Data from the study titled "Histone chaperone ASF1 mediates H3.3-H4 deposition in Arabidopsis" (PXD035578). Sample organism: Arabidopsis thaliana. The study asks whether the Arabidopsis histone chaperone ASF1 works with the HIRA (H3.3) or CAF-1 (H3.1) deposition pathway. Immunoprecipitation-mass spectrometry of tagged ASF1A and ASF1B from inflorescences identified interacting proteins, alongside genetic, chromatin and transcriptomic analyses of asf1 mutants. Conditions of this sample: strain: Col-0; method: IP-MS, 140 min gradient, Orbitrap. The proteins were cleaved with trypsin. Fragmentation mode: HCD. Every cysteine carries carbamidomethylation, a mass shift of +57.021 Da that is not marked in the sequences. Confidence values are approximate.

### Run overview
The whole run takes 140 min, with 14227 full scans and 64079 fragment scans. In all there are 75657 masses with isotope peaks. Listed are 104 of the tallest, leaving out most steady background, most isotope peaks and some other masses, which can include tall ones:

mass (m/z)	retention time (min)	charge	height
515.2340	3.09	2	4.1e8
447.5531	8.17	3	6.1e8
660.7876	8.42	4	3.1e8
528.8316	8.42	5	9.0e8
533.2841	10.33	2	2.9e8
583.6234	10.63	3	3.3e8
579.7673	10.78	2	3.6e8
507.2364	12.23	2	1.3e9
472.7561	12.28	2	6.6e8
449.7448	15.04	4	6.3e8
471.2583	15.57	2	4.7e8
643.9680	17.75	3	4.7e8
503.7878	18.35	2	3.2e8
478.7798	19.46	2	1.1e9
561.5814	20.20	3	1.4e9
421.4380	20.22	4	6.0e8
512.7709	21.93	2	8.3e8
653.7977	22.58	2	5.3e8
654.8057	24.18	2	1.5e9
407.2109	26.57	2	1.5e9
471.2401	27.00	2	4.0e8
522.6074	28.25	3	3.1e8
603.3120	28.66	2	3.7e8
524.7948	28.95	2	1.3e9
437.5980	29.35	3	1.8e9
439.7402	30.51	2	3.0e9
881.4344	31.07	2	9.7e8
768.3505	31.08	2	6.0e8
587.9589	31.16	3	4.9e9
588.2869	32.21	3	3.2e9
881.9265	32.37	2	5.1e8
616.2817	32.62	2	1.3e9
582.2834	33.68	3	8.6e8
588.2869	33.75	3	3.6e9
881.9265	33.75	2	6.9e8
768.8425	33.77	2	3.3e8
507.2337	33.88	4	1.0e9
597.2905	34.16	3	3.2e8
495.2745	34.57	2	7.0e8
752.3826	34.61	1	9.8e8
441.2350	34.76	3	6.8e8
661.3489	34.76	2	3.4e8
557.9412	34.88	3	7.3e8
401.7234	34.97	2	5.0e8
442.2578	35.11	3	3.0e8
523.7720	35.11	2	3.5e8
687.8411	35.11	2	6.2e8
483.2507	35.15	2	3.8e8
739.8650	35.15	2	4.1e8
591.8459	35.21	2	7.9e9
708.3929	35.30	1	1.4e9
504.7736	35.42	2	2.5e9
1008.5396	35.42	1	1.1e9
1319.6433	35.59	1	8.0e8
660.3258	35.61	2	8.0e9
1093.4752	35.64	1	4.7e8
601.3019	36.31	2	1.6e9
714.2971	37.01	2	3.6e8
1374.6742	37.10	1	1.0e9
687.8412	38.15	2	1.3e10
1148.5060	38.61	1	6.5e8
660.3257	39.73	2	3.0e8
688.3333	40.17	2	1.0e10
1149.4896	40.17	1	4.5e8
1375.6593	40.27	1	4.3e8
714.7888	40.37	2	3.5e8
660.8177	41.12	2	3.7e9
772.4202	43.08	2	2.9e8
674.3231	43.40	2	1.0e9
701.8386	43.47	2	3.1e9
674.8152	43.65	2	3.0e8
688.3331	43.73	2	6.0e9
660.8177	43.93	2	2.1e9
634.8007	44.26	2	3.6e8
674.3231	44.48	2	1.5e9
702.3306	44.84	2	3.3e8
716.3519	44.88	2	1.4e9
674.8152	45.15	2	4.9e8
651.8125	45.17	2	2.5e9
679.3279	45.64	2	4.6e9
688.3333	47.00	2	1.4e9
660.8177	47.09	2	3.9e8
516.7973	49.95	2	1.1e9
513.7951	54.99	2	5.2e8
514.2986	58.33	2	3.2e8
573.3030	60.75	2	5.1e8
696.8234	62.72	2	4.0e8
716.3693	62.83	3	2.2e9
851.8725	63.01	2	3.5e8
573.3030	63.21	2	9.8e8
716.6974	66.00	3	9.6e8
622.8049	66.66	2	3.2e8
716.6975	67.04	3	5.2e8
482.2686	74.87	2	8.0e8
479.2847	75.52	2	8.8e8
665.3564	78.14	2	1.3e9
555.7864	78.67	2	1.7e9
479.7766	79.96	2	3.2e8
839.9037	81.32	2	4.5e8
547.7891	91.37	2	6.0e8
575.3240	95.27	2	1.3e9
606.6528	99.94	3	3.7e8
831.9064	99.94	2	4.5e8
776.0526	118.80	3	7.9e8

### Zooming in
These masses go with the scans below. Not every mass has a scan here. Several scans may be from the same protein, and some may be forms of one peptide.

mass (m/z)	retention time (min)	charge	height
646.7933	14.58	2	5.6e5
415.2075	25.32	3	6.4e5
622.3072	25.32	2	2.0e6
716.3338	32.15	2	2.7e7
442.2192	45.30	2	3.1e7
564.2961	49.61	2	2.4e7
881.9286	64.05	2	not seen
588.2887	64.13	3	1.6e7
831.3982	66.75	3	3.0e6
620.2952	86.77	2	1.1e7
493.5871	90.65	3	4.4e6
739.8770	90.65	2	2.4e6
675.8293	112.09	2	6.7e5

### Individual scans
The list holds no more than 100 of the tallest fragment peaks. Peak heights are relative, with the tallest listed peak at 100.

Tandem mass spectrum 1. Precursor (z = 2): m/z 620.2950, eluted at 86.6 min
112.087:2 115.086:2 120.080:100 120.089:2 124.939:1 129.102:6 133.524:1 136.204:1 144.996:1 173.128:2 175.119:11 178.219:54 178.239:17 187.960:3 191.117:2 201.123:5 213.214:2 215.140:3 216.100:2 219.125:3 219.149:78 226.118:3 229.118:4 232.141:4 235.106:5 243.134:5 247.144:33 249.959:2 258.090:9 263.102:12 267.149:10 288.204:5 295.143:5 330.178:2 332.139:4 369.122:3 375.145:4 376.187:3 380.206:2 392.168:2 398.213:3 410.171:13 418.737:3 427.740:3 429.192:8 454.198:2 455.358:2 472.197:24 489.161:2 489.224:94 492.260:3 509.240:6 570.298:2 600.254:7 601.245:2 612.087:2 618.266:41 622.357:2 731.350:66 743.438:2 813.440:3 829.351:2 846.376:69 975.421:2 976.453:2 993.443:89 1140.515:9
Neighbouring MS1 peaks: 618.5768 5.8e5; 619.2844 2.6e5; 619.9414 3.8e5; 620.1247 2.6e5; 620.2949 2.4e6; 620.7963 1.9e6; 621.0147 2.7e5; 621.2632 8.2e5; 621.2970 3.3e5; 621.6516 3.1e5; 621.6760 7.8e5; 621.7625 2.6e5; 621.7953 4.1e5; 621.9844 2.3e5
Matches:
1. VFFDIEPCGR, probability 99%
Fragment annotation:
112.087	imm. R-NH3
120.080	imm. F
175.119	y1
201.123	internal-DI-CO
215.140	internal-IE-CO
219.149	a2
229.118	internal-DI
232.141	y2
235.106	internal-FD-CO
243.134	internal-IE
247.144	b2
258.090	internal-PC
263.102	internal-FD
267.149	internal-FF-CO
295.143	internal-FF
375.145	y3-NH3
376.187	internal-FDI
392.168	y3
410.171	internal-FFD
472.197	y4-NH3
489.224	y4
509.240	b4
600.254	y5-H2O
601.245	y5-NH3
618.266	y5
731.350	y6
829.351	y7-NH3
846.376	y7
993.443	y8
1140.515	y9

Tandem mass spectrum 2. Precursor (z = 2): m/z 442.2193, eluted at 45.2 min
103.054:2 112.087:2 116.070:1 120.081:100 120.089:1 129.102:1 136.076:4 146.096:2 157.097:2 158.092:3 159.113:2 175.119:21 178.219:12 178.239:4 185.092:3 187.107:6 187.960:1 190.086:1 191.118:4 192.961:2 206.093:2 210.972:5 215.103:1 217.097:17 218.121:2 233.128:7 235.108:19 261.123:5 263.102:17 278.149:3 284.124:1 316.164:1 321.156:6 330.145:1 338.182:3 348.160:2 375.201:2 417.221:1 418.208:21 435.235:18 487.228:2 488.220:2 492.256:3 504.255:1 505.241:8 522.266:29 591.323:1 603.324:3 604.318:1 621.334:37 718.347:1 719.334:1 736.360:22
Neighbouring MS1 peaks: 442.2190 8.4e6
Matches:
1. FDVSPYR, probability 99%
Fragment annotation:
112.087	imm. R-NH3
120.081	imm. F
136.076	imm. Y
157.097	internal-SP-CO
158.092	y1-NH3
159.113	internal-VS-CO
175.119	y1
185.092	internal-SP
187.107	internal-VS
215.103	internal-DV
233.128	internal-PY-CO
235.108	a2
261.123	internal-PY
263.102	b2
321.156	y2-NH3
338.182	y2
417.221	y3-H2O
418.208	y3-NH3
435.235	y3
504.255	y4-H2O
505.241	y4-NH3
522.266	y4
603.324	y5-H2O
621.334	y5
718.347	y6-H2O
719.334	y6-NH3
736.360	y6

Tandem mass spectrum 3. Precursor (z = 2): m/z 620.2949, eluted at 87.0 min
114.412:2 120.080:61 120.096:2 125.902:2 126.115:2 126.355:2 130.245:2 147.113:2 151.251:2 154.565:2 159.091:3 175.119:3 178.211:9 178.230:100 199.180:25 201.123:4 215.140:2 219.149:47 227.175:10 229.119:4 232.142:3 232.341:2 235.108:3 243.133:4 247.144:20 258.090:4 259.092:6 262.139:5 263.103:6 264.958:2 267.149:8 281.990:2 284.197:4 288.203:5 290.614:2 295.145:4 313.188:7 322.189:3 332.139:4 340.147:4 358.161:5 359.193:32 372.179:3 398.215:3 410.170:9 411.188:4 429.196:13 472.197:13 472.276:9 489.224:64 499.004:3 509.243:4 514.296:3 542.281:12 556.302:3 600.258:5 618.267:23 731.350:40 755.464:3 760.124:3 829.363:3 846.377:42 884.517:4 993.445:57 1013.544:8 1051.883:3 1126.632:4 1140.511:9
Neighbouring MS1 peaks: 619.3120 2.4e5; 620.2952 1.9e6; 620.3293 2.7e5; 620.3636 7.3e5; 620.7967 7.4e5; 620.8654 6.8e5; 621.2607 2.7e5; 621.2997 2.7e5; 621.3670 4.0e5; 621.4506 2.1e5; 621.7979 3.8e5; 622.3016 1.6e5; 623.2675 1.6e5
Same precursor as scan 1 and at about the same time. Recurring here: scan 1's y1, y2, y4, y5, y6, y7, y8 and y9.
Matches:
1. VFFDIEPCGR, probability 99%
Fragment annotation:
120.080	imm. F
175.119	y1
201.123	internal-DI-CO
215.140	internal-IE-CO
219.149	a2
229.119	internal-DI
232.142	y2
235.108	internal-FD-CO
243.133	internal-IE
247.144	b2
258.090	internal-PC
263.103	internal-FD
267.149	internal-FF-CO
295.145	internal-FF
340.147	internal-DIE-H2O
358.161	internal-DIE
410.170	internal-FFD
472.197	y4-NH3
489.224	y4
509.243	b4
600.258	y5-H2O
618.267	y5
731.350	y6
846.377	y7
993.445	y8
1140.511	y9

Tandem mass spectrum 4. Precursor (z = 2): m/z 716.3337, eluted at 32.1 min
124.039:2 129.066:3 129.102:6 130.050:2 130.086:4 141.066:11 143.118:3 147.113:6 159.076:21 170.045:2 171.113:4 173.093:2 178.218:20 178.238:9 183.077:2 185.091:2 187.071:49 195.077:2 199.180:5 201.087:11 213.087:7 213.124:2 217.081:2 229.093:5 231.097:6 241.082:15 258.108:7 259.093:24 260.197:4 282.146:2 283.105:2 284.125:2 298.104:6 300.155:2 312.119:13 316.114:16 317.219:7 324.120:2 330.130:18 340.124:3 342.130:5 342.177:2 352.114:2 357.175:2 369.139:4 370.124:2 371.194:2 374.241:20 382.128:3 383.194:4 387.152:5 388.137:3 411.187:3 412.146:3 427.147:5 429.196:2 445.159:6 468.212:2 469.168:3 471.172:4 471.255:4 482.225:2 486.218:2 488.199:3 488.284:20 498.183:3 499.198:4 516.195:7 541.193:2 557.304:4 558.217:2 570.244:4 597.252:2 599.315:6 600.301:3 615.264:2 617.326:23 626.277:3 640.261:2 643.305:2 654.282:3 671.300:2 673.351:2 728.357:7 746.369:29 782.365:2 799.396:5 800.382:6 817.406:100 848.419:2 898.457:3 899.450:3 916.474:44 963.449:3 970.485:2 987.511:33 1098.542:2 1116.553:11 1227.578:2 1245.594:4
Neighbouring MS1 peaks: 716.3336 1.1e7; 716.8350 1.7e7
Matches:
1. GEEEAVAEENGGLK, probability 99%
Fragment annotation:
129.102	y1-H2O
130.086	y1-NH3
143.118	internal-AV-CO
147.113	y1
159.076	a2
171.113	internal-AV
173.093	internal-EA-CO
183.077	internal-EA-H2O
187.071	b2
201.087	internal-EA
229.093	internal-NGG
231.097	internal-EE-CO
241.082	internal-EE-H2O
259.093	internal-EE
260.197	y2
282.146	internal-EAV-H2O
298.104	b3-H2O
300.155	internal-EAV
312.119	internal-EEA-H2O
316.114	b3
317.219	y3
330.130	internal-EEA
342.177	internal-NGGL
370.124	internal-EEE-H2O
371.194	internal-EAVA
374.241	y4
388.137	internal-EEE
427.147	b4-H2O
429.196	internal-EEAV
445.159	b4
471.255	y5-NH3
488.199	a5
488.284	y5
498.183	b5-H2O
516.195	b5
597.252	b6-H2O
599.315	y6-H2O
600.301	y6-NH3
615.264	b6
617.326	y6
728.357	y7-H2O
746.369	y7
799.396	y8-H2O
800.382	y8-NH3
817.406	y8
898.457	y9-H2O
899.450	y9-NH3
916.474	y9
970.485	y10-NH3
987.511	y10
1098.542	y11-H2O
1116.553	y11
1227.578	y12-H2O
1245.594	y12

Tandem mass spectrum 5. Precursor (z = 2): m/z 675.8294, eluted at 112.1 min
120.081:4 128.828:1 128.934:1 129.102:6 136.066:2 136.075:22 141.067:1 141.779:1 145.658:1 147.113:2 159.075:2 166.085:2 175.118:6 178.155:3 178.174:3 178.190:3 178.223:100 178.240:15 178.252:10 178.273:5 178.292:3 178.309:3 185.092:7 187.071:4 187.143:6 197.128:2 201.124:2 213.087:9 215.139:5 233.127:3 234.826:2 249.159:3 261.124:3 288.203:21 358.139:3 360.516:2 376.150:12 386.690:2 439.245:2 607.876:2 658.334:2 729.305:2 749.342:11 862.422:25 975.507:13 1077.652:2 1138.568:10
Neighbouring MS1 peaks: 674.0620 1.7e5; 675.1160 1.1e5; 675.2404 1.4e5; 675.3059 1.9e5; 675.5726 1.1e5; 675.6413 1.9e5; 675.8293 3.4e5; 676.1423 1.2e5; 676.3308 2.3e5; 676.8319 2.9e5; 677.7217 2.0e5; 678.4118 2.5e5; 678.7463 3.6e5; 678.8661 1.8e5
Matches:
1. DPYILCWDIR, probability 99%
Fragment annotation:
136.075	imm. Y
175.118	y1
185.092	a2
213.087	b2
288.203	y2
358.139	b3-H2O
376.150	b3
749.342	y5
862.422	y6
975.507	y7
1138.568	y8

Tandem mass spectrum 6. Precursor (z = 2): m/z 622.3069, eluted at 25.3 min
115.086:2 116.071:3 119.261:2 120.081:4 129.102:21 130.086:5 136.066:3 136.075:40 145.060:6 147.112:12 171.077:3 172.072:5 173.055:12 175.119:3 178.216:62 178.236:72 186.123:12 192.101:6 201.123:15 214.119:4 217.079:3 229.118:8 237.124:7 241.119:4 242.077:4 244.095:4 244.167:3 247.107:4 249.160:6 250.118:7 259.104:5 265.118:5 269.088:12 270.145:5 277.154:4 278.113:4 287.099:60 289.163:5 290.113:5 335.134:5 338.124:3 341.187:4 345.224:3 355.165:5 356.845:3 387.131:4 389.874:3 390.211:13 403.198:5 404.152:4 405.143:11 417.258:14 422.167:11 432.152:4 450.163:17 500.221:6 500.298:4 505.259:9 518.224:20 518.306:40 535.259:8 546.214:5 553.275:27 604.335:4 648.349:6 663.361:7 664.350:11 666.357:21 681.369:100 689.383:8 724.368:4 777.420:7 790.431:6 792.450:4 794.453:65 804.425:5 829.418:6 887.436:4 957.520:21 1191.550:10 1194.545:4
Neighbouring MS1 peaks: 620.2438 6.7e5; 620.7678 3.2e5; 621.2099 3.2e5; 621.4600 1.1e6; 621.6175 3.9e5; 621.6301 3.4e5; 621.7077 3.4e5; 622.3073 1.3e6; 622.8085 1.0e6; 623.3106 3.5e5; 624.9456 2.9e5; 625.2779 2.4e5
Matches:
1. DGNYLYTGGRK, probability 99%
Fragment annotation:
129.102	y1-H2O
130.086	y1-NH3
136.075	imm. Y
145.060	a2
147.112	y1
172.072	internal-GN
173.055	b2
237.124	internal-YT-CO
247.107	internal-YT-H2O
249.160	internal-YL-CO
250.118	internal-NY-CO
259.104	a3
265.118	internal-YT
269.088	b3-H2O
277.154	internal-YL
278.113	internal-NY
287.099	b3
335.134	internal-GNY
341.187	y6^2
417.258	y4
422.167	a4
432.152	b4-H2O
450.163	b4
500.298	y5-H2O
518.306	y5
546.214	b5-NH3
663.361	y6-H2O
664.350	y6-NH3
681.369	y6
777.420	y7-NH3
794.453	y7
957.520	y8

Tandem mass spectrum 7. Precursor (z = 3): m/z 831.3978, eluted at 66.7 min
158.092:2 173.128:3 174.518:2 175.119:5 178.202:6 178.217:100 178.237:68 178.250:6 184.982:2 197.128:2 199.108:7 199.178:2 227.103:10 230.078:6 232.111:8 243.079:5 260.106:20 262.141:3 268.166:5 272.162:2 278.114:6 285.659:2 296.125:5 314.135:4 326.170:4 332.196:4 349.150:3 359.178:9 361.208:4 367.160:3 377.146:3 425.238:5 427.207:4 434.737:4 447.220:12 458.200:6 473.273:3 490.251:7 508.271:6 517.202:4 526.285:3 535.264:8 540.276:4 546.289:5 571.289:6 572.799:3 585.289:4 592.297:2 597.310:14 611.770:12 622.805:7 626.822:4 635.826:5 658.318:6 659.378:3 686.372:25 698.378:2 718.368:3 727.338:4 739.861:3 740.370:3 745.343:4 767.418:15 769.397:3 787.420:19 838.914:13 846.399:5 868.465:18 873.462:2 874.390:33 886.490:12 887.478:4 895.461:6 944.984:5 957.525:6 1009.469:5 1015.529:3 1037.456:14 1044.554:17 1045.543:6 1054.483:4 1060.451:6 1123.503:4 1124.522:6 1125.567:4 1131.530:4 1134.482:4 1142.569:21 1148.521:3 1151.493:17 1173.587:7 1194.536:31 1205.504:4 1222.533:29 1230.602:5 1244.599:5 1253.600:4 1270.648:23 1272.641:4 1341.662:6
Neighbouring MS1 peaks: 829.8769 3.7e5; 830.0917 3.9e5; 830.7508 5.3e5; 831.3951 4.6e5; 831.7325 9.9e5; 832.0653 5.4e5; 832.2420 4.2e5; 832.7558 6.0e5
Matches:
1. RGEDLSSEYNAPESAVTPVEVDK, probability 99%
Fragment annotation:
262.141	y2
272.162	internal-AVT
296.125	internal-PES-H2O
314.135	internal-PES
326.170	internal-PVE
349.150	internal-YNA
361.208	y3
425.238	internal-PVEV
434.737	y8-H2O^2
458.200	b4
490.251	y4
571.289	b5
585.289	internal-PESAVT
611.770	b11^2
626.822	y12-H2O^2
635.826	y12^2
658.318	b6
686.372	y6
727.338	b7-H2O
745.343	b7
769.397	y7-H2O
787.420	y7
846.399	a8
868.465	y8-H2O
874.390	b8
886.490	y8
957.525	y9
1037.456	b9
1044.554	y10
1123.503	a10
1131.530	y21-NH3^2
1134.482	b10-NH3
1151.493	b10
1173.587	y11
1194.536	a11
1205.504	b11-NH3
1222.533	b11
1270.648	y12

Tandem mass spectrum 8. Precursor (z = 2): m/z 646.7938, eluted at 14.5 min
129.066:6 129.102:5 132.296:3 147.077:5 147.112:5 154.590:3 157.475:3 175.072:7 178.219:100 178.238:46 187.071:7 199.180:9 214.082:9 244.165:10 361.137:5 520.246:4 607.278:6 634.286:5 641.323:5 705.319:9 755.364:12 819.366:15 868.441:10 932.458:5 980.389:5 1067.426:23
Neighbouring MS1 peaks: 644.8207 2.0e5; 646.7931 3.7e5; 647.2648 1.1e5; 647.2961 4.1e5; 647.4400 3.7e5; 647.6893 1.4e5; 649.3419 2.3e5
Matches:
1. SSGELNANEM(ox)PK, probability 99%
Fragment annotation:
129.102	y1-H2O
147.077	a2
147.112	y1
175.072	b2
214.082	b3-H2O
244.165	y2
361.137	b4
520.246	y4
634.286	y5
641.323	y6-CH4SO
705.319	y6
755.364	y7-CH4SO
819.366	y7
932.458	y8

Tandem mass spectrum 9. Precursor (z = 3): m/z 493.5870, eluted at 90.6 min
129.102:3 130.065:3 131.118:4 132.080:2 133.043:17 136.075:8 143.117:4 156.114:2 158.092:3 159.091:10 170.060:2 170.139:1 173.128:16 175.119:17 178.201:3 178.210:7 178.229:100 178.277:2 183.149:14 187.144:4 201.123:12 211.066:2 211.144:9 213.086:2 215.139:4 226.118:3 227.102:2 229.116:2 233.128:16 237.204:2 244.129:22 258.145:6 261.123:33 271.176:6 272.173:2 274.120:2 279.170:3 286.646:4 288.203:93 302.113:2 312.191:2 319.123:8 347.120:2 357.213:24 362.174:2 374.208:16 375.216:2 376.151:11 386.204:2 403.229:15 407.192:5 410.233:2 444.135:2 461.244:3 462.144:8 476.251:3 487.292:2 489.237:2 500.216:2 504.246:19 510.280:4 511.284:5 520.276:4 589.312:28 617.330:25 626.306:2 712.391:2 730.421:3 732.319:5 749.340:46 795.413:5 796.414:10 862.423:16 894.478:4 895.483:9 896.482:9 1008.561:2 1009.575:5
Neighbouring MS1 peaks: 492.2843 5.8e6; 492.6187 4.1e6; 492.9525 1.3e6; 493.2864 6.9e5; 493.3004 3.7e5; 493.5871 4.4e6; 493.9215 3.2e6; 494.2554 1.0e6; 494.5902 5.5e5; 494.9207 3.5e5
Relative to scan 5, the neutral mass is about 128.09 Da heavier. The peaks in common include scan 5's y1, y2, y5 and y6. Shifted by that mass: that scan's b3 to 504.246 (b4 here).
Matches:
1. KDPYILCWDIR, probability 99%
Fragment annotation:
133.043	imm. C(cam)
136.075	imm. Y
158.092	y1-NH3
159.091	imm. W
175.119	y1
213.086	internal-DP
226.118	b2-H2O
227.102	b2-NH3
229.116	internal-DI
233.128	internal-PY-CO
244.129	b2
261.123	internal-PY
271.176	y2-NH3
274.120	internal-LC
286.646	y4-NH3^2
288.203	y2
302.113	internal-WD
319.123	internal-CW-CO
347.120	internal-CW
374.208	internal-PYI
376.151	internal-DPY
386.204	y3-NH3
403.229	y3
462.144	internal-CWD
476.251	a4
487.292	internal-PYIL
489.237	internal-DPYI
504.246	b4
589.312	y4
617.330	b5
730.421	b6
732.319	y5-NH3
749.340	y5
862.423	y6
Looks chimeric with: SLGIPLVGLDTHPR [z=3] - b2 201.123, b3 258.145, y2 272.173, y4 510.280, y7 795.413, y8 894.478

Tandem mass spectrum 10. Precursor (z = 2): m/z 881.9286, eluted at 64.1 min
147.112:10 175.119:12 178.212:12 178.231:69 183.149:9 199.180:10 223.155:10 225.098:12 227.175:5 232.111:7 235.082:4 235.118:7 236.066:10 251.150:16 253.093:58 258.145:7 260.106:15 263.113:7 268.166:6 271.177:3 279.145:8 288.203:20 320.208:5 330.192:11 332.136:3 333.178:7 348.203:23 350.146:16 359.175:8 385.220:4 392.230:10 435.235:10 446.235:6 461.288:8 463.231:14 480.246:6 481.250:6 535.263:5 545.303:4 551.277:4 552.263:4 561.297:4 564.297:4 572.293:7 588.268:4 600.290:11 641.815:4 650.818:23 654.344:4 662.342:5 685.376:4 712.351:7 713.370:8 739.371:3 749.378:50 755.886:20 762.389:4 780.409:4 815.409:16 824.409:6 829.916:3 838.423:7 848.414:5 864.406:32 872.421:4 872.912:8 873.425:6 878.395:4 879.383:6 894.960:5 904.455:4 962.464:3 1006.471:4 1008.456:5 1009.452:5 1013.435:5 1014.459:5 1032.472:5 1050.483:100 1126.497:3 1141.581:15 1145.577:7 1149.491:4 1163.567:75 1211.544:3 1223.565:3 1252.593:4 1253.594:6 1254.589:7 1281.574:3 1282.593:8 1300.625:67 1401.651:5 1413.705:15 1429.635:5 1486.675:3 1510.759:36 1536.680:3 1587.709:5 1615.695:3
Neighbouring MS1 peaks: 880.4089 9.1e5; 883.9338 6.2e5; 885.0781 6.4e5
Matches:
1. DHPLHLWDSTSGELR, probability 50%
2. DHPIHLWDSTSGELR, probability 50%
Fragment annotation, assuming the first:
175.119	y1
223.155	internal-LH-CO
225.098	a2
235.082	b2-H2O
235.118	internal-HP
251.150	internal-LH
253.093	b2
271.177	y2-NH3
288.203	y2
332.136	b3-H2O
348.203	internal-HPL
350.146	b3
435.235	a4
461.288	internal-PLHL
463.231	b4
561.297	y5
572.293	a5
600.290	b5
641.815	y11-H2O^2
650.818	y11^2
662.342	y6
685.376	a6
713.370	b6
749.378	y7
755.886	y13^2
762.389	internal-PLHLWD
815.409	y14-H2O^2
824.409	y14^2
864.406	y8
1032.472	y9-H2O
1050.483	y9
1163.567	y10
1300.625	y11
1413.705	y12
1510.759	y13

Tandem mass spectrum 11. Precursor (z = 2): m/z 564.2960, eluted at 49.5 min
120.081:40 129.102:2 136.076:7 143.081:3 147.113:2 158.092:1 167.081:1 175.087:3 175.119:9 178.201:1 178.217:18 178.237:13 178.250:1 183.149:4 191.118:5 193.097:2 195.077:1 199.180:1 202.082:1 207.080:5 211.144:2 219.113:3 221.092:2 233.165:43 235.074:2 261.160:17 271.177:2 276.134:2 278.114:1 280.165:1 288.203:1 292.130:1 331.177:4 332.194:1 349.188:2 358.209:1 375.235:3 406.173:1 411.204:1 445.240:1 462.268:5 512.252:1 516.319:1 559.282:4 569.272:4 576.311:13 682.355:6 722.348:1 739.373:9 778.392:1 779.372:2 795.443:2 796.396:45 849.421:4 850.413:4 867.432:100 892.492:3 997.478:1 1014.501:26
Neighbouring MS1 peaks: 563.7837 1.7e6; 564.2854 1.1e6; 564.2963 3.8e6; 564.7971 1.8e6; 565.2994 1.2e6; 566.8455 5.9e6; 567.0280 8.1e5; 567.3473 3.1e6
Matches:
1. IFAGYNSSIR, probability 99%
Fragment annotation:
120.081	imm. F
136.076	imm. Y
158.092	y1-NH3
175.119	y1
191.118	internal-FA-CO
193.097	internal-GY-CO
202.082	internal-NS
219.113	internal-FA
221.092	internal-GY
233.165	a2
261.160	b2
271.177	y2-NH3
276.134	internal-FAG
278.114	internal-YN
288.203	y2
292.130	internal-AGY
332.194	b3
358.209	y3-NH3
375.235	y3
406.173	internal-AGYN
445.240	y4-NH3
462.268	y4
559.282	y5-NH3
576.311	y5
722.348	y6-NH3
739.373	y6
779.372	y7-NH3
796.396	y7
849.421	y8-H2O
850.413	y8-NH3
867.432	y8
997.478	y9-NH3
1014.501	y9

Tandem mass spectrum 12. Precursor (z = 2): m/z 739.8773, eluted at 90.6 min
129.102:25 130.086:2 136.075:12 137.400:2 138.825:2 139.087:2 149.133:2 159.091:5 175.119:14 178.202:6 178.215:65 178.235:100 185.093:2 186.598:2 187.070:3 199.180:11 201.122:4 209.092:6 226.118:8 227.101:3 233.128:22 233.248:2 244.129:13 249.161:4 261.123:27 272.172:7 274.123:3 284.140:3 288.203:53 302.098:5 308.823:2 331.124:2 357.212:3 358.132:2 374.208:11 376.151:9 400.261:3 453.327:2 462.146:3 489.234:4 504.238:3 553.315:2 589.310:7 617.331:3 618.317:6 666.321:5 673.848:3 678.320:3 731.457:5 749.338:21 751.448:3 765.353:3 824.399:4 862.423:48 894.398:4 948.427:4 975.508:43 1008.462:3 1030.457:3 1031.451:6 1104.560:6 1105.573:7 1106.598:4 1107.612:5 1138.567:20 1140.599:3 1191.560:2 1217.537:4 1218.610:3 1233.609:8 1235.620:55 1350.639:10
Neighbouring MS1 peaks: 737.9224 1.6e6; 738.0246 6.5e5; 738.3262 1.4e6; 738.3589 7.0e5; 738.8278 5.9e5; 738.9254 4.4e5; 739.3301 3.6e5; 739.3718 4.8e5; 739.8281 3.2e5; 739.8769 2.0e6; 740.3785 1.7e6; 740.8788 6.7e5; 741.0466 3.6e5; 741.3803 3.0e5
Same neutral mass as scan 9, at another charge and at about the same time. The peaks in common include scan 9's b2, b4, b5, y1, y2, y4, y5 and y6.
Matches:
1. KDPYILCWDIR, probability 99%
Fragment annotation:
136.075	imm. Y
159.091	imm. W
175.119	y1
226.118	b2-H2O
227.101	b2-NH3
233.128	internal-PY-CO
244.129	b2
261.123	internal-PY
274.123	internal-LC
288.203	y2
374.208	internal-PYI
376.151	internal-DPY
462.146	internal-CWD
489.234	internal-DPYI
504.238	b4
589.310	y4
617.331	b5
618.317	y9^2
749.338	y5
862.423	y6
975.508	y7
1138.567	y8
1191.560	b9
1218.610	y9-NH3
1235.620	y9
1350.639	y10

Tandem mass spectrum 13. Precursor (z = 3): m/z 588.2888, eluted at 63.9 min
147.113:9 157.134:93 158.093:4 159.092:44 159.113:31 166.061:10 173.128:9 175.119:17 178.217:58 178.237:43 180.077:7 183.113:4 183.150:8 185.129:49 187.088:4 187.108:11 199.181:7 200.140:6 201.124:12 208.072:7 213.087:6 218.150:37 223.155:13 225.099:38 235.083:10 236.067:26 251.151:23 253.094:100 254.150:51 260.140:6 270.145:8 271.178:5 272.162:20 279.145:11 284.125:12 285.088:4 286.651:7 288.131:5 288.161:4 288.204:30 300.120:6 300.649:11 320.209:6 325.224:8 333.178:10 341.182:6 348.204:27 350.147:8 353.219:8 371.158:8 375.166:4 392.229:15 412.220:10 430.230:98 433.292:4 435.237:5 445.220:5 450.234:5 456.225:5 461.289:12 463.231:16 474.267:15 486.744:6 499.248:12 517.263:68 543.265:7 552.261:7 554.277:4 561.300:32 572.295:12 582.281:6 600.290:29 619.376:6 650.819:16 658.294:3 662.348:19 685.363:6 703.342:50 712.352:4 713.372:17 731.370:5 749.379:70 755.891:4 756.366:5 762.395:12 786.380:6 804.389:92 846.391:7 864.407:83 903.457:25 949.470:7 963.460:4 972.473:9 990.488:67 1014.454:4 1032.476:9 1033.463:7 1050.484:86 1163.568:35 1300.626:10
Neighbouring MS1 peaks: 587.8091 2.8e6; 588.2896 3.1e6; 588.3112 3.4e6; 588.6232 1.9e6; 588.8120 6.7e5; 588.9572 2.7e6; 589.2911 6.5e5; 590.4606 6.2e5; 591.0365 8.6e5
Matches:
1. DHPLHLWDSTSGELR, probability 50%
2. DHPIHLWDSTSGELR, probability 50%
Fragment annotation, assuming the first:
158.093	y1-NH3
159.092	imm. W
175.119	y1
225.099	a2
235.083	b2-H2O
253.094	b2
271.178	y2-NH3
288.204	y2
300.649	b5^2
348.204	internal-HPL
350.147	b3
435.237	a4
445.220	b4-H2O
450.234	b7^2
461.289	internal-PLHL
463.231	b4
474.267	y4
552.261	internal-HLWD
561.300	y5
572.295	a5
600.290	b5
650.819	y11^2
662.348	y6
713.372	b6
731.370	y7-H2O
749.379	y7
755.891	y13^2
762.395	internal-PLHLWD
846.391	y8-H2O
864.407	y8
1032.476	y9-H2O
1033.463	y9-NH3
1050.484	y9
1163.568	y10
1300.626	y11
Looks chimeric with: ALSVTWSPDAK [z=2] - y1 147.113, b2 185.129, y2 218.150, b3 272.162, y3 333.178, y4 430.230, y5 517.263, y6 703.342, y7 804.389, y8 903.457, y9 990.488

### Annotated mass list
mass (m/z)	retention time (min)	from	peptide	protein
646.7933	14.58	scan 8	SSGELNANEM(ox)PK	SYN4
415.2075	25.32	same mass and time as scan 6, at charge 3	DGNYLYTGGRK	Uncharacterized protein (A0A178UVQ2)
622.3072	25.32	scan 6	DGNYLYTGGRK	Uncharacterized protein (A0A178UVQ2)
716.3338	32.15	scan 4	GEEEAVAEENGGLK	Uncharacterized protein (A0A178UVQ2)
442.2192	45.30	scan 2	FDVSPYR	Uncharacterized protein (A0A178UVQ2)
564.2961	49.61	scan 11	IFAGYNSSIR	Uncharacterized protein (A0A178UVQ2)
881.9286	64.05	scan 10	DHPLHLWDSTSGELR (I or L uncertain)	Uncharacterized protein (A0A178UVQ2)
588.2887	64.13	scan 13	DHPLHLWDSTSGELR (I or L uncertain)	Uncharacterized protein (A0A178UVQ2)
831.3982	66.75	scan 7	RGEDLSSEYNAPESAVTPVEVDK	SYN4
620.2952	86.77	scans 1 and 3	VFFDIEPCGR	Uncharacterized protein (A0A178UVQ2)
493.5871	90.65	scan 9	KDPYILCWDIR	Uncharacterized protein (A0A178UVQ2)
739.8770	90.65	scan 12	KDPYILCWDIR	Uncharacterized protein (A0A178UVQ2)
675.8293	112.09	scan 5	DPYILCWDIR	Uncharacterized protein (A0A178UVQ2)

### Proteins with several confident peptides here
- Scans 1, 2, 3, 4, 5, 6, 9, 10, 11, 12 and 13: 8 peptides of Uncharacterized protein (At4g21520, A0A178UVQ2). These scans cover residues 2-15, 30-36, 137-151, 178-187, 266-286 and 306-315 of its 425 residues.
- Scans 7 and 8: 2 peptides of Sister chromatid cohesion 1 protein 4 (SYN4, Q8W1Y0). These scans cover residues 283-317 of its 1031 residues.